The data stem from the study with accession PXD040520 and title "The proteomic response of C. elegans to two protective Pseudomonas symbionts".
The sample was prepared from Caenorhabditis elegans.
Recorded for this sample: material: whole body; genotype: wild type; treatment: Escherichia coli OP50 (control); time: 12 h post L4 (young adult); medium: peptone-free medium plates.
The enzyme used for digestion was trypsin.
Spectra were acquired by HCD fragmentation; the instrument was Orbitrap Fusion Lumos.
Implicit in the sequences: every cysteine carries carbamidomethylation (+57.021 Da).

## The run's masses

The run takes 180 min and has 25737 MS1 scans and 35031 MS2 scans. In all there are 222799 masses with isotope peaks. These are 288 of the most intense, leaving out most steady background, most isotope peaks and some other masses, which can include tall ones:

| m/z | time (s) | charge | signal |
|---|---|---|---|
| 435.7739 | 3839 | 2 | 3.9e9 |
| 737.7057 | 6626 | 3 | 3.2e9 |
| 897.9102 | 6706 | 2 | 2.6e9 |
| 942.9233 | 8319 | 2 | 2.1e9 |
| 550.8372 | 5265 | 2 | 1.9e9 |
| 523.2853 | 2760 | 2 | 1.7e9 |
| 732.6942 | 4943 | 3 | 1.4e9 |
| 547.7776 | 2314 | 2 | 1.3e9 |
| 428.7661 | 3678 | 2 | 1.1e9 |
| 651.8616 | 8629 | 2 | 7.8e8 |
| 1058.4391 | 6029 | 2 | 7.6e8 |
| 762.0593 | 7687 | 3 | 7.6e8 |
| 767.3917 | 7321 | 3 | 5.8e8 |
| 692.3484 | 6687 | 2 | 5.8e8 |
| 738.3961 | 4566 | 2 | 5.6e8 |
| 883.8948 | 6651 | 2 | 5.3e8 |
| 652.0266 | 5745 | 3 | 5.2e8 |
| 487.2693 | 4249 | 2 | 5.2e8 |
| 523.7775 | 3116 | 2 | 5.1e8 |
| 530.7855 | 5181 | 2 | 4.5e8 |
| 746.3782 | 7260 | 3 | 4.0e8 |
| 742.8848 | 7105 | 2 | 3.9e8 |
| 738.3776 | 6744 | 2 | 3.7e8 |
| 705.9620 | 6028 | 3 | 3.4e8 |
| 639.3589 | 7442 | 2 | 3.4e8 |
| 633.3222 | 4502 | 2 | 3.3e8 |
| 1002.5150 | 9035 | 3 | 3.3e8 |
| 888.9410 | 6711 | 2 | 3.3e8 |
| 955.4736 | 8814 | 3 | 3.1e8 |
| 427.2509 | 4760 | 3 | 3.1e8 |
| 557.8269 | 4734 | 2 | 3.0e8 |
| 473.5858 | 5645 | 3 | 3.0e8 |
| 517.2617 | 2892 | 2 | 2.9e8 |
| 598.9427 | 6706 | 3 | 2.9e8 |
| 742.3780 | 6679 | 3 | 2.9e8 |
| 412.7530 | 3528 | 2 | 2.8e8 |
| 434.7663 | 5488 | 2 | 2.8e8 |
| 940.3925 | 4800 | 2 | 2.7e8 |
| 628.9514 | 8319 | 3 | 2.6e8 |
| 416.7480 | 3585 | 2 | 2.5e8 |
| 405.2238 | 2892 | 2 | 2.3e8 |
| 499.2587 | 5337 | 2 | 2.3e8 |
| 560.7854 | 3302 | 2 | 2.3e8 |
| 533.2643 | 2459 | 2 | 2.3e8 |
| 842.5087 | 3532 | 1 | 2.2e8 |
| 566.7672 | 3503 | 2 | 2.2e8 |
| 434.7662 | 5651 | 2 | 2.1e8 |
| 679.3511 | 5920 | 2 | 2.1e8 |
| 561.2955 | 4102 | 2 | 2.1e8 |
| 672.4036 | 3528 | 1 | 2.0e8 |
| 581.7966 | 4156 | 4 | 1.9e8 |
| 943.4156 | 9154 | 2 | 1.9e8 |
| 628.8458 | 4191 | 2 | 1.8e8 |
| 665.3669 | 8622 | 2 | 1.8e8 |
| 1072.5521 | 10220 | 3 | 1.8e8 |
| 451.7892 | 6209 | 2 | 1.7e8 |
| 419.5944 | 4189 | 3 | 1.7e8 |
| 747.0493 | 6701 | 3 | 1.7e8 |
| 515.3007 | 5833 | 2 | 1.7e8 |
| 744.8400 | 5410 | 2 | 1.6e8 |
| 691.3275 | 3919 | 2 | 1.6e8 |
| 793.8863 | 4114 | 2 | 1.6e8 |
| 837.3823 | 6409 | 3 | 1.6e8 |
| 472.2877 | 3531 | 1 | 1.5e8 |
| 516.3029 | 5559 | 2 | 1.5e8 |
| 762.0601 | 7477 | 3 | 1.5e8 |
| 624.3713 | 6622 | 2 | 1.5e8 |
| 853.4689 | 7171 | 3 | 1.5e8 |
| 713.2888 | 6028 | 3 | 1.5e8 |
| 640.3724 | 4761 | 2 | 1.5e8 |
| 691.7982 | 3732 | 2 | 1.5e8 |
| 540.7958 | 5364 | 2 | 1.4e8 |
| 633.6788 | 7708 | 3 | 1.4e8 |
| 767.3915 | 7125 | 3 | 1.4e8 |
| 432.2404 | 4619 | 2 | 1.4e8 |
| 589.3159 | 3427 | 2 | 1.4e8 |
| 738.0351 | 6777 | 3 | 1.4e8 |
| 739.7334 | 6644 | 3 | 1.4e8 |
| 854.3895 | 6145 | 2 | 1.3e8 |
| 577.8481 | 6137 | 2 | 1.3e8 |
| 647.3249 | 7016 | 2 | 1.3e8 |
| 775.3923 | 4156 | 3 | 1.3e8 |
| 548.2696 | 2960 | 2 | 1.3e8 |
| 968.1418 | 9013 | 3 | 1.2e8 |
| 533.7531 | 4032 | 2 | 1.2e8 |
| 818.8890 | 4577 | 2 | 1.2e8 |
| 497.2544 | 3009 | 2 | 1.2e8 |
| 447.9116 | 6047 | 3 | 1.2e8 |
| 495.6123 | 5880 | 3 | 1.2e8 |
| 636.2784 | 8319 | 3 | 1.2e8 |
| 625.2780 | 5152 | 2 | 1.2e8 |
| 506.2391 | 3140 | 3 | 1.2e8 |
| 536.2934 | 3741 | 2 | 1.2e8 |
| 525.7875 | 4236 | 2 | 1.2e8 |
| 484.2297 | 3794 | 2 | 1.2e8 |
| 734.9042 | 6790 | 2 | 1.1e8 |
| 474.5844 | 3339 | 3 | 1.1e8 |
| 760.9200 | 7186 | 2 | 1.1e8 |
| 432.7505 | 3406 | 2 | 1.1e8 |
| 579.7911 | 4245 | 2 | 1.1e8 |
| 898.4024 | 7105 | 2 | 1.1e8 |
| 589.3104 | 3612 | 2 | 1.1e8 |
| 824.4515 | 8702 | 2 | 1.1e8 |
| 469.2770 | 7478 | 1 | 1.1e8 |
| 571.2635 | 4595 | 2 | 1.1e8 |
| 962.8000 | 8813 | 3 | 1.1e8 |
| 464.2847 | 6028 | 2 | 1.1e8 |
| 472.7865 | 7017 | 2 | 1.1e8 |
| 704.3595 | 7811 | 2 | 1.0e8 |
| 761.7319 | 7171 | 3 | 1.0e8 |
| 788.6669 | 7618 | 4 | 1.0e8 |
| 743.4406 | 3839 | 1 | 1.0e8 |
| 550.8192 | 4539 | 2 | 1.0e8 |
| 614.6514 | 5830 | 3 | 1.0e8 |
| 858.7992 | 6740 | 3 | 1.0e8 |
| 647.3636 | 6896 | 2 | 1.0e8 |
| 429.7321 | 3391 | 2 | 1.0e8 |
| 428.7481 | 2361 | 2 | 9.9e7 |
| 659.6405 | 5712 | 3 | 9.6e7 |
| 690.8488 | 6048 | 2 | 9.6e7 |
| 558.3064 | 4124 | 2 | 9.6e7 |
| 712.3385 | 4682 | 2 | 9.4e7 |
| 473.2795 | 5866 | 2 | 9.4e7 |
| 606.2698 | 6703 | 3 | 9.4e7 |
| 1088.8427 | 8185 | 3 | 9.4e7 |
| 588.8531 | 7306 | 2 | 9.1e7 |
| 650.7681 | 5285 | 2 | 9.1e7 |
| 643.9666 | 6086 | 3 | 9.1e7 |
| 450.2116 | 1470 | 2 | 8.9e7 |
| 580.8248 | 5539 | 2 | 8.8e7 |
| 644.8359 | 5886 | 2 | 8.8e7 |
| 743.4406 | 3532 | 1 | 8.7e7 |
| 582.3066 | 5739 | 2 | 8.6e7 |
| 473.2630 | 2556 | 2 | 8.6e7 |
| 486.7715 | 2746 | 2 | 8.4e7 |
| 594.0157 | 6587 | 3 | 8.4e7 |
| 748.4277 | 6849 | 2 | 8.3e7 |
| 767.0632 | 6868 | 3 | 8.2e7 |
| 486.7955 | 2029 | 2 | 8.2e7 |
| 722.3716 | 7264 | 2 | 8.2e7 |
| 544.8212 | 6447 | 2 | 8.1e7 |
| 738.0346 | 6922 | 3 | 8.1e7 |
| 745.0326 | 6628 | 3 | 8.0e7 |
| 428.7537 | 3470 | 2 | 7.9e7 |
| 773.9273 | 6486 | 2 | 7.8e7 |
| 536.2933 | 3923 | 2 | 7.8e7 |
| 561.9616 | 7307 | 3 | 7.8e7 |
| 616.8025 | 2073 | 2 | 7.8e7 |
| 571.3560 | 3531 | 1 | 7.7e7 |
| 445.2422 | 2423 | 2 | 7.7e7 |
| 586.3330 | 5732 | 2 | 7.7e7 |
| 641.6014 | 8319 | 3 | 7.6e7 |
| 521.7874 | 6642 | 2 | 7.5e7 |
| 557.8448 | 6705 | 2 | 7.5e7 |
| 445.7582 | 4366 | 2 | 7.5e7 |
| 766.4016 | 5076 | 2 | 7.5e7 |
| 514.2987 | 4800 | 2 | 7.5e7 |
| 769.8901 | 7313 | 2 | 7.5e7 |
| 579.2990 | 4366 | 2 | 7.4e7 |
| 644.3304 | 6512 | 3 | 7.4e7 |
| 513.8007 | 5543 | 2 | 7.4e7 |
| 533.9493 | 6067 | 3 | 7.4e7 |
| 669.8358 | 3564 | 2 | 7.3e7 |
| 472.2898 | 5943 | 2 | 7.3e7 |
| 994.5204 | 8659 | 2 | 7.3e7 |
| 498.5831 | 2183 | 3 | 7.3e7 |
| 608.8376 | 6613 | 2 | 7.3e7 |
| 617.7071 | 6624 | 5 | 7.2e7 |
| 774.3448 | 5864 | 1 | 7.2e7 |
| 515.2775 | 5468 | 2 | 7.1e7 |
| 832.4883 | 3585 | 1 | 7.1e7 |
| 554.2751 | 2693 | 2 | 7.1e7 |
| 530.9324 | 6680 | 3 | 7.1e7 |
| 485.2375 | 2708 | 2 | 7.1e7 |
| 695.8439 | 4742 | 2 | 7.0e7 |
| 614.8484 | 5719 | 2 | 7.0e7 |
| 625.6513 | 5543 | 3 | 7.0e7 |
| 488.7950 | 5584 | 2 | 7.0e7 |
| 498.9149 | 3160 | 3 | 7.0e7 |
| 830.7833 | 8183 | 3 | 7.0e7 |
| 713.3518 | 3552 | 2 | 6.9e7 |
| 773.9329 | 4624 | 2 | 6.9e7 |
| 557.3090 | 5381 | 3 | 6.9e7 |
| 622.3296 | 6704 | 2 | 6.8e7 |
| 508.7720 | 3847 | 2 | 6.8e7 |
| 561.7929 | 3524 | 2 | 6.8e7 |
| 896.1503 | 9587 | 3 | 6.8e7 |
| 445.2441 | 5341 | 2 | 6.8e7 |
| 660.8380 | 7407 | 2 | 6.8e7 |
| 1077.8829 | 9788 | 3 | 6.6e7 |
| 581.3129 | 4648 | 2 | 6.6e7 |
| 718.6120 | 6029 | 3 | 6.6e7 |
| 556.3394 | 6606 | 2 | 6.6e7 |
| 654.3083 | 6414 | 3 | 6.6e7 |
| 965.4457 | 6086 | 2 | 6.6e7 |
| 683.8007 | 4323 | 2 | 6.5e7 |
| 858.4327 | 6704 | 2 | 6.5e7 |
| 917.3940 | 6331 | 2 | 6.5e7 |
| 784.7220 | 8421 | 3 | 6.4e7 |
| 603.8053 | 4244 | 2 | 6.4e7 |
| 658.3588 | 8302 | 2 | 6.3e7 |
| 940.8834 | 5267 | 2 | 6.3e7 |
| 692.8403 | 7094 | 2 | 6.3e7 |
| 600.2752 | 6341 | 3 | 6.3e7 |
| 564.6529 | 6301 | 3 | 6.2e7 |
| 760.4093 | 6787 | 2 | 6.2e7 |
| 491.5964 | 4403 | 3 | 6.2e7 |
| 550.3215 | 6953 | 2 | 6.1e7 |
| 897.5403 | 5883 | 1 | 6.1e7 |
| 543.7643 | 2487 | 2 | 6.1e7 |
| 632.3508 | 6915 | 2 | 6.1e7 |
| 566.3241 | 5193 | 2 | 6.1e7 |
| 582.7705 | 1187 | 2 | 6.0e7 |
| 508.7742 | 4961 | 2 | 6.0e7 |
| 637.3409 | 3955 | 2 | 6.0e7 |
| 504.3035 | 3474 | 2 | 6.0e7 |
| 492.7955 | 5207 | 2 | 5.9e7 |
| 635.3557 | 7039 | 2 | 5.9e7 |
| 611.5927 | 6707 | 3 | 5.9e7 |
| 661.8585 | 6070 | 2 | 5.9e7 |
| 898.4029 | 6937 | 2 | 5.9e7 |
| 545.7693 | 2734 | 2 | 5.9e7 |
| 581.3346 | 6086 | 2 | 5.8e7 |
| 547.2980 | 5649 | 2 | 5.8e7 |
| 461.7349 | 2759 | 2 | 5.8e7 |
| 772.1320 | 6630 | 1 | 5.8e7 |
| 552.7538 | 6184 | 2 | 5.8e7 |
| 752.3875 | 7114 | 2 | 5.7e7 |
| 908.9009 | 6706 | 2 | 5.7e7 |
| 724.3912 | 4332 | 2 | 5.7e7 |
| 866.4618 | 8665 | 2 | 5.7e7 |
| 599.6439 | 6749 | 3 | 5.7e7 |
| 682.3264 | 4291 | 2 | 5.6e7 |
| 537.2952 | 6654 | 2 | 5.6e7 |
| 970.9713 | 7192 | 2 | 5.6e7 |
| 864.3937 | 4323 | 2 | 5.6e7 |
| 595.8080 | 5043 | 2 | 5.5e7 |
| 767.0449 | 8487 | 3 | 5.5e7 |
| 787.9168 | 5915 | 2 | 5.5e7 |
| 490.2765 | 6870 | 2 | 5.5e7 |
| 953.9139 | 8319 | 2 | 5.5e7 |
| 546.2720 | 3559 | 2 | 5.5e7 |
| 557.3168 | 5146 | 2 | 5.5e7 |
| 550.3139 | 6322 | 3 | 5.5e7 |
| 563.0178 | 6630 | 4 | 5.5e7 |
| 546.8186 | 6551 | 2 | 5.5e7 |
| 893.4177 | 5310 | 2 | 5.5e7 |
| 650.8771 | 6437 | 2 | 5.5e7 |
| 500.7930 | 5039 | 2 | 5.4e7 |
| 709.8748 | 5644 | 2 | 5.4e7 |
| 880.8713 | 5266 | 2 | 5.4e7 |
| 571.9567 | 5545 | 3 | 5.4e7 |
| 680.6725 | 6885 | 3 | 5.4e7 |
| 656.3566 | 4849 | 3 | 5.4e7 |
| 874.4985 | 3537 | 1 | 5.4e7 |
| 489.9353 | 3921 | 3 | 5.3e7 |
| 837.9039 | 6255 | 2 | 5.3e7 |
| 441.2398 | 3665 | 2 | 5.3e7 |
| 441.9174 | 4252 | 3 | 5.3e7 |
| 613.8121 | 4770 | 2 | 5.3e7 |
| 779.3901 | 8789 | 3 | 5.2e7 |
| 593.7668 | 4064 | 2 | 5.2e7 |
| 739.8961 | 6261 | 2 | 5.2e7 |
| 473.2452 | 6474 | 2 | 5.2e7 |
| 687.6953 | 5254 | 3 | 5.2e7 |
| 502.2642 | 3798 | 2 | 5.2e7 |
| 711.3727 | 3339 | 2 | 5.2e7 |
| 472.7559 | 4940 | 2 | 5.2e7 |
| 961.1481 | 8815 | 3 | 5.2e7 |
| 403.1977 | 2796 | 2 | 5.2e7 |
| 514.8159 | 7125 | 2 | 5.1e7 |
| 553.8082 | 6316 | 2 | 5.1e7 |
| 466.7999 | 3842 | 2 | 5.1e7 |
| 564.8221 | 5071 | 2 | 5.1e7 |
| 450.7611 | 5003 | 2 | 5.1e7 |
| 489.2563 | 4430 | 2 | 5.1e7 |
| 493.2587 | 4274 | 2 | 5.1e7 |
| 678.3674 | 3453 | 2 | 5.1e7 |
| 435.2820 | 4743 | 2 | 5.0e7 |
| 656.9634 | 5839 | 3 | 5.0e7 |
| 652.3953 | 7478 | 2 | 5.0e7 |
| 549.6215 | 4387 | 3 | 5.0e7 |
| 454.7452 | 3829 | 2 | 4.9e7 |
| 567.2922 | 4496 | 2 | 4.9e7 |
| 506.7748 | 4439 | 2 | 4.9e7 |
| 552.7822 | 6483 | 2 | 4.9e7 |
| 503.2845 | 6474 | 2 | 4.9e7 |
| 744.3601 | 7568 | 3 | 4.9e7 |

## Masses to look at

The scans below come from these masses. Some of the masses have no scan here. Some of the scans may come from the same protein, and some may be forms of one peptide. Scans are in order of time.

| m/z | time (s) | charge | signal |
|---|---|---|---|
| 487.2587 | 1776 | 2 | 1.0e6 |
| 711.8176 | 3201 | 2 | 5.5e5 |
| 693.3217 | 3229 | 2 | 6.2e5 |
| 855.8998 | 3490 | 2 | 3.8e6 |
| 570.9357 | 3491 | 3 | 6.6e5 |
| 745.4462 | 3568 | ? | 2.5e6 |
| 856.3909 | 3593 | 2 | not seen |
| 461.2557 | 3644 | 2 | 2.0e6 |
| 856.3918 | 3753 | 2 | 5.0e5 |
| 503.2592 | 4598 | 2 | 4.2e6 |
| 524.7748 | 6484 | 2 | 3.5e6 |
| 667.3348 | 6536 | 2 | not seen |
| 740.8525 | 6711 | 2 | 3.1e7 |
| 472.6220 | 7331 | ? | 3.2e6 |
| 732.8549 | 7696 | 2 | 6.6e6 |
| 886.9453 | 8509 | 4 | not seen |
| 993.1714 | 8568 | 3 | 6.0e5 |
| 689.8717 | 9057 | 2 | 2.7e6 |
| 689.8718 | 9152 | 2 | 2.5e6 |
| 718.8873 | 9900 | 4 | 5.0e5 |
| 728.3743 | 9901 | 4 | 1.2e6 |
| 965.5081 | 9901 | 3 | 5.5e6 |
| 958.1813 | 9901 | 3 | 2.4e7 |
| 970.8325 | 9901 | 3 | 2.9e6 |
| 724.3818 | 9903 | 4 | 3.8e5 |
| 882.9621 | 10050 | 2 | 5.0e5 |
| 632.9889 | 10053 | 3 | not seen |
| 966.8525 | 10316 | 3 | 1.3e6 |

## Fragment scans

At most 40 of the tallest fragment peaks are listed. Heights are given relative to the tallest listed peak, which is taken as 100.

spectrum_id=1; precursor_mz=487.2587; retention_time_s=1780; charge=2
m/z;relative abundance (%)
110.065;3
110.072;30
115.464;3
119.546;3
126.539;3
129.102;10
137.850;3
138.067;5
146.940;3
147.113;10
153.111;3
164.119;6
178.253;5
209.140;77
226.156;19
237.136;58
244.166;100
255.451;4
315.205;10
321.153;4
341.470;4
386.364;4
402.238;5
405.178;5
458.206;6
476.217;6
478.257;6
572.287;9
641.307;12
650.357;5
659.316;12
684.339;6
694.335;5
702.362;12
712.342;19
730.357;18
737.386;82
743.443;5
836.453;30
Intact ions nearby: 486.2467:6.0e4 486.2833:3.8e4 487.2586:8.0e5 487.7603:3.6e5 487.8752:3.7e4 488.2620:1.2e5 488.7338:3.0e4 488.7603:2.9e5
Ions assigned:
immonium H	110.072
y1-H2O+	129.102
y1+	147.113
a2+	209.140
y2-H2O+	226.156
b2+	237.136
y2+	244.166
y3+	315.205
b6-H2O++	321.153
y4+	402.238
parent-H2O++	478.257
b5+	572.287
b6-H2O+	641.307
y6+	650.357
b6+	659.316
a7+	702.362
b7-H2O+	712.342
b7+	730.357
y7+	737.386
y8+	836.453
Proposed peptide: HVSTFSAPK (secure, 99%)
From: Eukaryotic translation initiation factor 2A (eif-2A, Q19052)

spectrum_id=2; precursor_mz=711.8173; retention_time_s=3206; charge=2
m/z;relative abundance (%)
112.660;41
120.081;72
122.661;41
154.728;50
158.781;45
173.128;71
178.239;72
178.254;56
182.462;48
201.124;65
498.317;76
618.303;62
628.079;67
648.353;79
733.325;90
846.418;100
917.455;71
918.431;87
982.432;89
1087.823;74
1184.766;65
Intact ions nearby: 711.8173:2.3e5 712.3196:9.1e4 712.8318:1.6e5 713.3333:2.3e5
Ions assigned: -
Proposed peptide: no confident match

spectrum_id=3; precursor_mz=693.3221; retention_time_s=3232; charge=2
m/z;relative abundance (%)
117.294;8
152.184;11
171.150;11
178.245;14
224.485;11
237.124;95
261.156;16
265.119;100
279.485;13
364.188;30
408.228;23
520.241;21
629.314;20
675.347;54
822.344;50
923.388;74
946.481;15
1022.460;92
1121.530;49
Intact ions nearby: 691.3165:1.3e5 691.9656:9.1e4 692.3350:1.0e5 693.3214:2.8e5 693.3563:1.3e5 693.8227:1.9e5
Ions assigned:
a2+	237.124
b2+	265.119
b3+	364.188
y5+	520.241
y8+	822.344
y9+	923.388
y10+	1022.460
y11+	1121.530
Proposed peptide: TYVVTGNMGSNDK (probable, 90%)
From: Desmoglein-1 (DSG1, Q02413, Homo sapiens), a common contaminant

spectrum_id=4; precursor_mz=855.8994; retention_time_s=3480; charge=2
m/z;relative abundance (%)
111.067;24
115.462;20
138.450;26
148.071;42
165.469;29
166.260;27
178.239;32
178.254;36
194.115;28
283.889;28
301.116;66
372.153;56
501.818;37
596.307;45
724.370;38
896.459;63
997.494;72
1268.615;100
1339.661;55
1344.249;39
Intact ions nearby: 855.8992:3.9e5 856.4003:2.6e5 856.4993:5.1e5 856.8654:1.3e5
Ions assigned:
b3+	301.116
b4+	372.153
y5+	596.307
y6+	724.370
y8+	896.459
y9+	997.494
y12+	1268.615
y13+	1339.661
Proposed peptide: DANAAGDVTATQTNAYK (probable, 90%)
From: LAMP family protein lmp-1 (lmp-1, Q11117)

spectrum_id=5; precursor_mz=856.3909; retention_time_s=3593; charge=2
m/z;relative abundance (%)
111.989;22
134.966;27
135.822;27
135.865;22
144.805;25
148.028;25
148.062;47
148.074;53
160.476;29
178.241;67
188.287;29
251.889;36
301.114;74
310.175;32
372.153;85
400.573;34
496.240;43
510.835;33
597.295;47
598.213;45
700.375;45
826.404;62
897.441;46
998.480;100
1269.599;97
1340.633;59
Relative to scan 4, the neutral mass is about 0.98 Da heavier. Shared peaks include that scan's b3+ and b4+. Moved by the same mass: that scan's y5+ to 597.295, y8+ to 897.441, y9+ to 998.480, y12+ to 1269.599, y13+ to 1340.633.
Ions assigned:
b3+	301.114
y2+	310.175
b4+	372.153
y4+	496.240
y5+	597.295
b7-NH3+	598.213
y7+	826.404
y8+	897.441
y9+	998.480
y12+	1269.599
y13+	1340.633
Proposed peptide: DANAAGDVTATQTN(+0.98)AYK (probable, 90%)
From: LAMP family protein lmp-1 (lmp-1, Q11117)

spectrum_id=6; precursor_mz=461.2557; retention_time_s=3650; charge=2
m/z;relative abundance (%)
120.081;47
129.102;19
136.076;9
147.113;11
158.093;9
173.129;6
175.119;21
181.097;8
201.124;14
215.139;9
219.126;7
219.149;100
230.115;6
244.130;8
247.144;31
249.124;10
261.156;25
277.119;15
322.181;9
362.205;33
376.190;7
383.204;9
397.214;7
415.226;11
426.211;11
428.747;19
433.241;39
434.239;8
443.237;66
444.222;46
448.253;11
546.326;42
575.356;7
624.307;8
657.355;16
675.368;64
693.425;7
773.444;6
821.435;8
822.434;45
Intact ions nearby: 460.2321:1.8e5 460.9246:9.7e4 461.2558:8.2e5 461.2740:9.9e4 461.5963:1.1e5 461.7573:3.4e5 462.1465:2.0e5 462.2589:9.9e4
Ions assigned:
immonium F	120.081
y1-H2O+	129.102
y1+	147.113
a2+	219.149
y2-NH3+	244.130
b2+	247.144
int(FE-CO)	249.124
y2+	261.156
int(FE)	277.119
y3+	362.205
b3+	376.190
y4-H2O+	415.226
y4+	433.241
y5+	546.326
y6-H2O+	657.355
y6+	675.368
y7+	822.434
Proposed peptide: VFEIATNK (secure, 99%)
From: Eukaryotic translation initiation factor 2A (eif-2A, Q19052)

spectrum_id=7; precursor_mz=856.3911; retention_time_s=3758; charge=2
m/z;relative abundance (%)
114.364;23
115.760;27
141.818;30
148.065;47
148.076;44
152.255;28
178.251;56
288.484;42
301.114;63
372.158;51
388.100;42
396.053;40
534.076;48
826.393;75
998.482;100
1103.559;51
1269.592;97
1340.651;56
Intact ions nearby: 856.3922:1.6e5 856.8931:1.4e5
Same precursor as scan 5, but 3 min later. Shared peaks include that scan's b3+, b4+, y7+, y9+, y12+ and y13+.
Ions assigned:
b3+	301.114
b4+	372.158
y7+	826.393
y9+	998.482
y12+	1269.592
y13+	1340.651
Proposed peptide: DANAAGDVTATQTN(+0.98)AYK (favoured, 80%); or DANAAGDVTATQ(+0.98)TNAYK (outside chance, 10%)
From: LAMP family protein lmp-1 (lmp-1, Q11117)

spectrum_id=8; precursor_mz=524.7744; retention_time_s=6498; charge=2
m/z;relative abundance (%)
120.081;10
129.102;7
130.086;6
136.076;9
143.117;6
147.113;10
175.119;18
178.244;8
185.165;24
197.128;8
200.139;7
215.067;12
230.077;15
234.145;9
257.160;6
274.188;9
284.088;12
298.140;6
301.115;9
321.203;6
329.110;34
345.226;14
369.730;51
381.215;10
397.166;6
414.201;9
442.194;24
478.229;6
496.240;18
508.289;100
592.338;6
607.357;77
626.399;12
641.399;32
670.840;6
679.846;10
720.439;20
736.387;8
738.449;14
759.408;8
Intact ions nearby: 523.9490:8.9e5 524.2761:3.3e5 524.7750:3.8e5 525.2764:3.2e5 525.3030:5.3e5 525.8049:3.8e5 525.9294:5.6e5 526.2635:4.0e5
Ions assigned:
immonium Y	136.076
y1+	175.119
b2+	215.067
int(DN)	230.077
y2-NH3+	257.160
y2+	274.188
a3+	301.115
b3+	329.110
y3+	345.226
a4+	414.201
b4+	442.194
y4+	508.289
y5+	607.357
y6+	720.439
Proposed peptide: (+42.01)-GDNLVYAVR (secure, 99%)
From: Eukaryotic translation initiation factor 2A (eif-2A, Q19052)

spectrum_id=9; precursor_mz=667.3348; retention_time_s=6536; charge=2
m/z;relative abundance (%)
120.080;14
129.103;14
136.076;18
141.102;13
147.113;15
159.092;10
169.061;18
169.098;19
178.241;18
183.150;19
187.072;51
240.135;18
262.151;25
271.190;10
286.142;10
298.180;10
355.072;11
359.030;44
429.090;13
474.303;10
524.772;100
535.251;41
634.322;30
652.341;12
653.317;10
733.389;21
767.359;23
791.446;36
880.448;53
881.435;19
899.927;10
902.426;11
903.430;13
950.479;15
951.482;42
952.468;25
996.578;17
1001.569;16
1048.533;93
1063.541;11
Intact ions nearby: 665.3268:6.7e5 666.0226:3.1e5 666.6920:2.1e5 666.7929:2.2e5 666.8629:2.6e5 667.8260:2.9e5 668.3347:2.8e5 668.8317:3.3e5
Ions assigned:
y1-H2O+	129.103
immonium Y	136.076
int(PA-CO)	141.102
y1+	147.113
b2-H2O+	169.061
int(PA)	169.098
b2+	187.072
b3+	286.142
y9++	524.772
y5-H2O+	634.322
y6+	767.359
y7+	880.448
y8+	951.482
y9+	1048.533
Proposed peptide: EGVPALDNYLDK (secure, 99%)
From: Elongation factor 2 (eef-2, P29691)

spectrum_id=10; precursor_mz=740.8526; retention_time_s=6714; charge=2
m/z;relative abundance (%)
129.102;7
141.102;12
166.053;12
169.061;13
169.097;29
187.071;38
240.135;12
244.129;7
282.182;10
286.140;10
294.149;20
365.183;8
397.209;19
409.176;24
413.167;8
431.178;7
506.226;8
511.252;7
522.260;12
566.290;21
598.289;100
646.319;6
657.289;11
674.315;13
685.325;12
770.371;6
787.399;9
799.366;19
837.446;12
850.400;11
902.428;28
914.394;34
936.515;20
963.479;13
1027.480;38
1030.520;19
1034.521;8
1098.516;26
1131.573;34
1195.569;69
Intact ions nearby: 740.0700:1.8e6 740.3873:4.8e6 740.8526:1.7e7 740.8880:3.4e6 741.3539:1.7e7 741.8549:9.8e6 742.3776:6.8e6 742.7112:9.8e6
Compared with scan 9, this peptide measures about 147.04 Da heavier. The peaks in common include that scan's b2+ and b3+. Moved by the same mass: that scan's y1+ to 294.149 (y2+ here), y6+ to 914.394 (y7+ here), y7+ to 1027.480 (y8+ here), y8+ to 1098.516 (y9+ here), y9+ to 1195.569 (y10+ here).
Ions assigned:
int(PA-CO)	141.102
y1+	166.053
b2-H2O+	169.061
int(PA)	169.097
b2+	187.071
int(DK)	244.129
int(PAL)	282.182
b3+	286.140
y2+	294.149
b4-H2O+	365.183
int(PALD)	397.209
y3+	409.176
int(LDNY)	506.226
int(PALDN)	511.252
y4+	522.260
y10-CH4SO++	566.290
y10++	598.289
int(PALDNY)	674.315
y5+	685.325
y6+	799.366
y7-CH4SO+	850.400
y7+	914.394
y8-CH4SO+	963.479
y8+	1027.480
y9-CH4SO+	1034.521
y9+	1098.516
y10-CH4SO+	1131.573
y10+	1195.569
Proposed peptide: EGVPALDNYLDKM(+15.99) (secure, 99%)
From: Elongation factor 2 (eef-2, P29691)

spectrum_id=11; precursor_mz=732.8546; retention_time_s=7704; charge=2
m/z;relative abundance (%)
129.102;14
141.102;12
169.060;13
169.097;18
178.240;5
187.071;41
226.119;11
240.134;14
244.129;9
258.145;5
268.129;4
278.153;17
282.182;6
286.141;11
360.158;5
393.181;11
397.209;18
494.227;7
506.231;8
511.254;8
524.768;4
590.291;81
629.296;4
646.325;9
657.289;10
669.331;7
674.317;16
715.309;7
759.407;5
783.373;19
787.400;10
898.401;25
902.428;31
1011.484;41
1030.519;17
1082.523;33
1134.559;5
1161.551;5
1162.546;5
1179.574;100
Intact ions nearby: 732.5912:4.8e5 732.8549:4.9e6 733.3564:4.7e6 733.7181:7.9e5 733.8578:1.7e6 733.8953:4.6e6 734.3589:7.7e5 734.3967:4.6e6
Against scan 10, this peptide measures about 16.00 Da lighter. Shared peaks include scan 10's b2+ and b3+. Moved by the same mass: scan 10's y2+ to 278.153, y3+ to 393.181, y5+ to 669.331, y6+ to 783.373, y7+ to 898.401.
Ions assigned:
int(PA-CO)	141.102
b2-H2O+	169.060
int(PA)	169.097
b2+	187.071
int(DK)	244.129
a3+	258.145
b3-H2O+	268.129
y2+	278.153
int(PAL)	282.182
b3+	286.141
y3+	393.181
int(PALD)	397.209
int(PALDN)	511.254
y10++	590.291
y5+	669.331
int(PALDNY)	674.317
y6+	783.373
y7+	898.401
y8+	1011.484
y9+	1082.523
y10-NH3+	1162.546
y10+	1179.574
Proposed peptide: EGVPALDNYLDKM (secure, 99%)
From: Elongation factor 2 (eef-2, P29691)

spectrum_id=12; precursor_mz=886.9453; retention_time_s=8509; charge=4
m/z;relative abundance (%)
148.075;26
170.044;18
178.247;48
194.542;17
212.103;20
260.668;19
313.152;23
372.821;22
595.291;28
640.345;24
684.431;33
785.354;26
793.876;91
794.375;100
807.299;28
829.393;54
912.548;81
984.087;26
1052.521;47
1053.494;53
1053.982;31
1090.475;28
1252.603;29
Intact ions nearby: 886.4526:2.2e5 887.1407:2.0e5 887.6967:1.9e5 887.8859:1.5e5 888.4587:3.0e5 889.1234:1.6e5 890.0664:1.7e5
Ions assigned:
int(PN)	212.103
int(PNT)	313.152
y10++	595.291
b6+	684.431
y14-NH3++	785.354
y14++	793.876
y14++ isotope	794.375
y15++	829.393
b8+	912.548
y9+	1052.521
Proposed peptide: KEIISIEVPNTTLFDWAPDGQHFVTCTTAPR selected as M+1 (uncertain, 60%)
From: Eukaryotic translation initiation factor 2A (eif-2A, Q19052), if the peptide is right

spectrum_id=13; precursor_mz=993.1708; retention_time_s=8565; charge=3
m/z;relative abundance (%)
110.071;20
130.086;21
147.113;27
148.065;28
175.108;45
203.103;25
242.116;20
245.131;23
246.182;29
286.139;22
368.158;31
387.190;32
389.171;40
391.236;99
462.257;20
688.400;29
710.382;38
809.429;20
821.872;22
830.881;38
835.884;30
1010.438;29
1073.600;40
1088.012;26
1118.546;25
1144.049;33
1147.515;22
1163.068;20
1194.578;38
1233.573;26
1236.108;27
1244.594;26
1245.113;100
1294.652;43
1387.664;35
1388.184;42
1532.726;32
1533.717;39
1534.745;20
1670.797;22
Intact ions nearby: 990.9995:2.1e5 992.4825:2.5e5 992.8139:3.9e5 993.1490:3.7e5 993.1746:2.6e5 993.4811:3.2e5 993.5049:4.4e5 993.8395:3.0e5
Ions assigned:
immonium H	110.071
y1-NH3+	130.086
y1+	147.113
a2+	203.103
b3+	368.158
y3+	391.236
y6+	688.400
b15-H2O++	830.881
b9+	1010.438
y11+	1073.600
b10+	1147.515
b24++	1244.594
Proposed peptide: (+42.01)-TSHLDDEGLHPM(+15.99)VSTLLGGGTLPTVPFK (probable, 90%)
From: Translational repressor ifet-1 (ifet-1, Q20898)

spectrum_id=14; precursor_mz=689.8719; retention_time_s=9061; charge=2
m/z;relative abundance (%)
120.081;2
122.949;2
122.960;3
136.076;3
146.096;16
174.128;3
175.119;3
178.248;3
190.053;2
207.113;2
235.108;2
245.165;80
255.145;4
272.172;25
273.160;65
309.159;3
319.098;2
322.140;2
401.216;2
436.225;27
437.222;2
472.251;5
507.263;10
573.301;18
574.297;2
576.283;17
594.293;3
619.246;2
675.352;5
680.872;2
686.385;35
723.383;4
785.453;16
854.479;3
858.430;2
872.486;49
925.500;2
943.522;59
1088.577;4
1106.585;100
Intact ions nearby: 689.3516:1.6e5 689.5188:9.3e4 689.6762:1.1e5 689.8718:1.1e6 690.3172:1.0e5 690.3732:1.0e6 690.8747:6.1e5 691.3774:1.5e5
Ions assigned:
immonium F	120.081
immonium Y	136.076
y1+	175.119
int(YA-CO)	207.113
int(YA)	235.108
a2+	245.165
y2+	272.172
b2+	273.160
int(YAS)	322.140
y3+	401.216
b3+	436.225
y4+	472.251
b4+	507.263
y5+	573.301
b5-H2O+	576.283
b5+	594.293
b6-H2O+	675.352
parent-H2O++	680.872
y6+	686.385
y7+	785.453
y8-H2O+	854.479
y8+	872.486
y9+	943.522
y10-H2O+	1088.577
y10+	1106.585
Proposed peptide: (+26.02)-VFYASVLTAEPR (favoured, 75%)
From: Elongation factor 2 (eef-2, P29691), if the peptide is right

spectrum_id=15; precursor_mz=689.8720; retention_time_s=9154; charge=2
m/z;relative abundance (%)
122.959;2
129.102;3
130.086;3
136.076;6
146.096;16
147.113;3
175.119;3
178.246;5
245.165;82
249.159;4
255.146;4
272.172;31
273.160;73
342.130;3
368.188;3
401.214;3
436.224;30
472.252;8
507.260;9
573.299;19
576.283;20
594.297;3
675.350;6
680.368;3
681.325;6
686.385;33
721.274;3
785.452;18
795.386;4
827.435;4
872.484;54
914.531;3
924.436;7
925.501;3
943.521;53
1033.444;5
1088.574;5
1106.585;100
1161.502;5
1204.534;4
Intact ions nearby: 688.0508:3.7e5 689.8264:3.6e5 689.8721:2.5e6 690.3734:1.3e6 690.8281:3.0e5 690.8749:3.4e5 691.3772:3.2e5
Ions assigned:
immonium Y	136.076
y1+	175.119
a2+	245.165
y2+	272.172
b2+	273.160
y3+	401.214
b3+	436.224
y4+	472.252
b4+	507.260
y5+	573.299
b5-H2O+	576.283
b5+	594.297
b6-H2O+	675.350
y6+	686.385
y7+	785.452
y8+	872.484
y9+	943.521
y10-H2O+	1088.574
y10+	1106.585
Proposed peptide: (+26.02)-VFYASVLTAEPR (favoured, 75%)
From: Elongation factor 2 (eef-2, P29691), if the peptide is right

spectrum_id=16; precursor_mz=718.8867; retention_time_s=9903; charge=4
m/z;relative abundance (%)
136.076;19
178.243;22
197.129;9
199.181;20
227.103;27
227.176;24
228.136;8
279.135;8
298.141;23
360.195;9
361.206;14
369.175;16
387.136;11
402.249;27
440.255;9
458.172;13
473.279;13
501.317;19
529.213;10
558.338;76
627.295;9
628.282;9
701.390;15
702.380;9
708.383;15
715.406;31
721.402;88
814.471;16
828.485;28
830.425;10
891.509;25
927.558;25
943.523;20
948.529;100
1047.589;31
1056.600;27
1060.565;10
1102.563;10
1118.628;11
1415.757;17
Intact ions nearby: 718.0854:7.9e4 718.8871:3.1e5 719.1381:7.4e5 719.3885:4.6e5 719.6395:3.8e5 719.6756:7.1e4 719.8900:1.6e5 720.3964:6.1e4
Ions assigned:
immonium Y	136.076
int(PV)	197.129
a2+	199.181
int(EP)	227.103
b2+	227.176
int(LN)	228.136
int(PEA)	298.141
int(PVY)	360.195
y6++	361.206
int(PEAA)	369.175
int(CPE)	387.136
y3+	402.249
int(CPEA)	458.172
int(PVYL)	473.279
y4+	501.317
y5+	558.338
int(PVYLVE)	701.390
y14++	708.383
b6+	715.406
y6+	721.402
b7+	828.485
y8+	891.509
b8+	927.558
y9+	948.529
y10+	1047.589
b9+	1056.600
y11+	1118.628
y14+	1415.757
Proposed peptide: LLEPVYLVEIQCPEAAVGGIYGVLNR (secure, 99%)
From: Elongation factor 2 (eef-2, P29691)

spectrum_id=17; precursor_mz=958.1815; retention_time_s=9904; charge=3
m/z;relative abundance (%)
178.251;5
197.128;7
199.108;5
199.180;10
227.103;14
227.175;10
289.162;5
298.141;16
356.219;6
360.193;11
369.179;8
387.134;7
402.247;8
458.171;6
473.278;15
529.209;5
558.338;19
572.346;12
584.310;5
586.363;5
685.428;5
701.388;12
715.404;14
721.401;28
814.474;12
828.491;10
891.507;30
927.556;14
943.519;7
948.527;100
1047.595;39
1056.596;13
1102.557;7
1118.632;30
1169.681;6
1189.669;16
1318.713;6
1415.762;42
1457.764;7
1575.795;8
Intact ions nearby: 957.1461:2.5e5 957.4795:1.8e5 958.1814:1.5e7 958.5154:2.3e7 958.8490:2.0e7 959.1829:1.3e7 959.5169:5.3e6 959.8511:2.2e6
Same neutral mass as scan 16, in a different charge state and at about the same time. The peaks in common include that scan's y3+, y5+, y6+, y8+, y9+, y10+, y11+ and y14+.
Ions assigned:
int(PV)	197.128
int(EP-CO)	199.108
a2+	199.180
int(EP)	227.103
b2+	227.175
y2+	289.162
int(PEA)	298.141
b3+	356.219
int(PVY)	360.193
int(PEAA)	369.179
int(CPE)	387.134
y3+	402.247
int(CPEA)	458.171
int(PVYL)	473.278
y5+	558.338
int(PVYLV)	572.346
int(PVYLVE)	701.388
b6+	715.404
y6+	721.401
b7+	828.491
y8+	891.507
b8+	927.556
y9+	948.527
y10+	1047.595
b9+	1056.596
y11+	1118.632
b10+	1169.681
y12+	1189.669
y13+	1318.713
y14+	1415.762
b12+	1457.764
y15+	1575.795
Proposed peptide: LLEPVYLVEIQCPEAAVGGIYGVLNR (secure, 99%)
From: Elongation factor 2 (eef-2, P29691)

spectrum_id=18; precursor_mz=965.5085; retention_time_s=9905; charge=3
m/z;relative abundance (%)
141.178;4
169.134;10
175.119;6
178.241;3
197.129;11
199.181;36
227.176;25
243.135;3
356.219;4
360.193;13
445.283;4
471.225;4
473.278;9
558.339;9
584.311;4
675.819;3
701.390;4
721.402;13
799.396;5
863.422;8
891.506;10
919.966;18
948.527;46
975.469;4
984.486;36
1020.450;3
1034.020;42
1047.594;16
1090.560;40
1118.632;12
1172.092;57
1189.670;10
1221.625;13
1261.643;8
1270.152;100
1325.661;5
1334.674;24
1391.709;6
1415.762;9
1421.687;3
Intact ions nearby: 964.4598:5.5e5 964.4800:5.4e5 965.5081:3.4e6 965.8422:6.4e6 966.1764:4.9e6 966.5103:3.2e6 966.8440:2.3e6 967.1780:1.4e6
Ions assigned: -
Proposed peptide: no peptide assigned

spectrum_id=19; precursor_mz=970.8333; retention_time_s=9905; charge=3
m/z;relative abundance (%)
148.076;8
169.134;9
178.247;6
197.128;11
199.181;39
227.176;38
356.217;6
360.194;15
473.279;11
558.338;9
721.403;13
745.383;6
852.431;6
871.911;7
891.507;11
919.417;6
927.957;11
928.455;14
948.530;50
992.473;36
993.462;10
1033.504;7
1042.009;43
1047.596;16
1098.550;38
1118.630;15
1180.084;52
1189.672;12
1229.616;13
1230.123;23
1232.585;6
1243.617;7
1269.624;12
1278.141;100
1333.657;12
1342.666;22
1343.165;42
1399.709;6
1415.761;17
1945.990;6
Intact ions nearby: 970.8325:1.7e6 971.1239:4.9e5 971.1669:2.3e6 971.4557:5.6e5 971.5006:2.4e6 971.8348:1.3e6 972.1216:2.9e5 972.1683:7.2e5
Ions assigned: -
Proposed peptide: unassigned

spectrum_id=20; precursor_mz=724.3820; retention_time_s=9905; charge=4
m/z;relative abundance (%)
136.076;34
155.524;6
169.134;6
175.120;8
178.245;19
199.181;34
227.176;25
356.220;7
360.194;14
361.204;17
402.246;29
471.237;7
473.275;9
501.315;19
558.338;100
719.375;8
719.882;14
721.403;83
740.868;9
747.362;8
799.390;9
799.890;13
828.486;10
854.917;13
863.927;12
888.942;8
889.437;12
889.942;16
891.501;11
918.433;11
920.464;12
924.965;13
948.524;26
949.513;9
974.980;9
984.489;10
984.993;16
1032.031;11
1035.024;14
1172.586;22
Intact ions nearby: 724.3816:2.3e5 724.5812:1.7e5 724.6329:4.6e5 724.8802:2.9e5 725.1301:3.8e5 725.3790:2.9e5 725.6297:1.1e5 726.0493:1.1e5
Relative to scan 17, this peptide measures about 21.98 Da heavier. Shared peaks include that scan's b2+, b3+, b7+, y3+, y5+, y6+, y8+ and y9+.
Ions assigned:
immonium Y	136.076
y1+	175.120
a2+	199.181
b2+	227.176
b3+	356.220
int(PVY)	360.194
y6++	361.204
y3+	402.246
int(PVYL)	473.275
y4+	501.315
y5+	558.338
y14++	719.375
parent-H2O++++	719.882
y6+	721.403
y15++	799.390
y15++ isotope	799.890
b7+	828.486
y16-NH3++	854.917
y8+	891.501
y9+	948.524
y18++	984.489
y18++ isotope	984.993
Proposed peptide: LLEPVYLVEIQCPEAAVGGIYGVLNR with a sodium ion in place of a proton (+21.982 Da); the site is not settled (probable, 90%)
From: Elongation factor 2 (eef-2, P29691)

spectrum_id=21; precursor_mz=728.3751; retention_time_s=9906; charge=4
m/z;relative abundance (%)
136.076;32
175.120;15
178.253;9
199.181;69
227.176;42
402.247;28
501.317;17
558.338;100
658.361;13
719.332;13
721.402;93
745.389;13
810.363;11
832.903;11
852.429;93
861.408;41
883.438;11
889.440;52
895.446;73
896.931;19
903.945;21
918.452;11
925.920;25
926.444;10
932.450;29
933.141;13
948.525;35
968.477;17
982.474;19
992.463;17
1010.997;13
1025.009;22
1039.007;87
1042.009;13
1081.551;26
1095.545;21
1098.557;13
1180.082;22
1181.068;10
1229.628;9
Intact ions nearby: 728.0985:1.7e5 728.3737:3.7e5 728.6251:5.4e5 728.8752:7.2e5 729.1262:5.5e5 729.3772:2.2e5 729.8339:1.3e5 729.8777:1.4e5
Relative to scan 17, the neutral mass is about 37.95 Da heavier. Shared peaks include scan 17's b2+, y3+, y5+, y6+ and y9+.
Ions assigned:
immonium Y	136.076
y1+	175.120
a2+	199.181
b2+	227.176
y3+	402.247
y4+	501.317
y5+	558.338
y6+	721.402
y16++	852.429
y9+	948.525
y18++	992.463
y19++	1042.009
y20++	1098.557
y21++	1180.082
y22++	1229.628
Proposed peptide: LLEPVYLVEIQCPEAAVGGIYGVLNR with a calcium ion in place of two protons (+37.947 Da); the site is not settled (probable, 90%)
From: Elongation factor 2 (eef-2, P29691)

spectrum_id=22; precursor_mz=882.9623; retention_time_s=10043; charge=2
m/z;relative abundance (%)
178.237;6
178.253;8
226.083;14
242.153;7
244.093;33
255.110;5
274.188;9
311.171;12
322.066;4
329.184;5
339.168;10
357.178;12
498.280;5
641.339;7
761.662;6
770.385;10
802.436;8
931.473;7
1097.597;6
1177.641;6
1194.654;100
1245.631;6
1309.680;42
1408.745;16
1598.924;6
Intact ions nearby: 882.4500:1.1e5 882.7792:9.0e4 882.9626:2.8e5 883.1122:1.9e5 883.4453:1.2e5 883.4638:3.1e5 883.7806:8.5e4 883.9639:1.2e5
Ions assigned:
b2-H2O+	226.083
b2+	244.093
a3+	329.184
b3-H2O+	339.168
b3+	357.178
y5+	641.339
y6+	770.385
y9+	1097.597
y10+	1194.654
y11+	1309.680
y12+	1408.745
Proposed peptide: ENIVDPTLIEAFFTR (secure, 99%)
From: Chromo domain-containing protein cec-1 (cec-1, P34618)

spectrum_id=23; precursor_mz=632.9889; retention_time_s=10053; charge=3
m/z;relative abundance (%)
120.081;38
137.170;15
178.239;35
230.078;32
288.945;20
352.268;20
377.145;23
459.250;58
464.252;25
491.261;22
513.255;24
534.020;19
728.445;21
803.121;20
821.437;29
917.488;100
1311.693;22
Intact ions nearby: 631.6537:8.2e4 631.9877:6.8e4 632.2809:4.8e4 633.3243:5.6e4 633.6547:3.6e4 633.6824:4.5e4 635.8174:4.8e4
Ions assigned:
immonium F	120.081
b2+	230.078
b3+	377.145
y8++	459.250
y4+	464.252
y8+	917.488
Proposed peptide: DNFLLTFEPWAVYGPK (probable, 90%)
From: Eukaryotic translation initiation factor 2A (eif-2A, Q19052)

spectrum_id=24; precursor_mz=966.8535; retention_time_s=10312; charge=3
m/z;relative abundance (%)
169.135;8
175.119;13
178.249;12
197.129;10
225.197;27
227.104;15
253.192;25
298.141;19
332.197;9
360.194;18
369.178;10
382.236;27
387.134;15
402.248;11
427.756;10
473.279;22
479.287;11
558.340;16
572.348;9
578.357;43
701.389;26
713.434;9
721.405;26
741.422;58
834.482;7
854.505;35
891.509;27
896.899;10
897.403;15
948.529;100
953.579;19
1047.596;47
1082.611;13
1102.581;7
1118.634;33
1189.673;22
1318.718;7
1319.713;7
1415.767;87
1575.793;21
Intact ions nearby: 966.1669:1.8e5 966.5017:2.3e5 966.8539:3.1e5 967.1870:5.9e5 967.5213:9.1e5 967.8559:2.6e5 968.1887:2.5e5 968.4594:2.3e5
Relative to scan 17, this peptide measures about 26.02 Da heavier. Shared peaks include that scan's y8+, y9+, y10+, y11+, y12+, y13+, y14+ and y15+. Shifted by that mass: that scan's b2+ to 253.192, b3+ to 382.236, b6+ to 741.422, b7+ to 854.505, b8+ to 953.579.
Ions assigned:
int(PV-CO)	169.135
y1+	175.119
int(PV)	197.129
a2+	225.197
int(EP)	227.104
b2+	253.192
int(PEA)	298.141
int(PVY)	360.194
int(PEAA)	369.178
b3+	382.236
int(CPE)	387.134
y3+	402.248
int(PVYL)	473.279
b4+	479.287
y5+	558.340
int(PVYLV)	572.348
b5+	578.357
int(PVYLVE)	701.389
y6+	721.405
b6+	741.422
y7+	834.482
b7+	854.505
y8+	891.509
y9+	948.529
b8+	953.579
y10+	1047.596
b9+	1082.611
y11+	1118.634
y12+	1189.673
y13+	1318.718
y13+ isotope	1319.713
y14+	1415.767
y15+	1575.793
Proposed peptide: (+26.02)-LLEPVYLVEIQCPEAAVGGIYGVLNR (probable, 90%)
From: Elongation factor 2 (eef-2, P29691)

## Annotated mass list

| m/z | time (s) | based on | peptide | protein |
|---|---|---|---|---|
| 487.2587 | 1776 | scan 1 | HVSTFSAPK | eif-2A |
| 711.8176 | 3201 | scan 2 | no label | - |
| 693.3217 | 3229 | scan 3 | TYVVTGNMGSNDK | DSG1 of Homo sapiens, a contaminant |
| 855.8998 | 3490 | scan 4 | DANAAGDVTATQTNAYK | lmp-1 |
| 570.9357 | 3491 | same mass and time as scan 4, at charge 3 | DANAAGDVTATQTNAYK | lmp-1 |
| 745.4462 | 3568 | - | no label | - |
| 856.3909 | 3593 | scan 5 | DANAAGDVTATQTN(+0.98)AYK | lmp-1 |
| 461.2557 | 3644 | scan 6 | VFEIATNK | eif-2A |
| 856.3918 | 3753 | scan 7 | DANAAGDVTATQTN(+0.98)AYK (site uncertain) | lmp-1 |
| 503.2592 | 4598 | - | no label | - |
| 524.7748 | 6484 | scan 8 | (+42.01)-GDNLVYAVR | eif-2A |
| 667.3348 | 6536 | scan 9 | EGVPALDNYLDK | eef-2 |
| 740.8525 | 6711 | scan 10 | EGVPALDNYLDKM(+15.99) | eef-2 |
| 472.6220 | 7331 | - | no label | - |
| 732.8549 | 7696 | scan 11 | EGVPALDNYLDKM | eef-2 |
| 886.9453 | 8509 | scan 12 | KEIISIEVPNTTLFDWAPDGQHFVTCTTAPR selected as M+1 (uncertain) | eif-2A, if the peptide is right |
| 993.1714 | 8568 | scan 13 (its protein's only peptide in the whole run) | (+42.01)-TSHLDDEGLHPM(+15.99)VSTLLGGGTLPTVPFK | ifet-1 (rests on one peptide) |
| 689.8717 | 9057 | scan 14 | (+26.02)-VFYASVLTAEPR (uncertain) | eef-2, if the peptide is right |
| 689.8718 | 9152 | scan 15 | (+26.02)-VFYASVLTAEPR (uncertain) | eef-2, if the peptide is right |
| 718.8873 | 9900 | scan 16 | LLEPVYLVEIQCPEAAVGGIYGVLNR | eef-2 |
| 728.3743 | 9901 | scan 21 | LLEPVYLVEIQCPEAAVGGIYGVLNR, carrying a calcium ion in place of two protons (+37.947 Da) at an undetermined site | eef-2 |
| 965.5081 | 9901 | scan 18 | no label | - |
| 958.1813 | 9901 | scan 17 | LLEPVYLVEIQCPEAAVGGIYGVLNR | eef-2 |
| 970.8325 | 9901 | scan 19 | no label | - |
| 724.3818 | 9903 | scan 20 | LLEPVYLVEIQCPEAAVGGIYGVLNR + a sodium ion in place of a proton (+21.982 Da) (site open) | eef-2 |
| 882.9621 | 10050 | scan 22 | ENIVDPTLIEAFFTR | cec-1 |
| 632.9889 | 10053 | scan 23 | DNFLLTFEPWAVYGPK | eif-2A |
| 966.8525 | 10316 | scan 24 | (+26.02)-LLEPVYLVEIQCPEAAVGGIYGVLNR | eef-2 |

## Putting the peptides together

- Scans 1, 6, 8 and 23: 4 peptides of Eukaryotic translation initiation factor 2A (eif-2A, Q19052). These scans cover residues 2-10, 62-69, 88-103 and 124-132 of its 570 residues. Scan 12 may belong here too.
- Scans 9, 10, 11, 16, 17, 20, 21 and 24: 3 peptides of Elongation factor 2 (eef-2, P29691). These scans cover residues 734-759 and 840-852 of its 852 residues. Scans 14 and 15 may belong here too.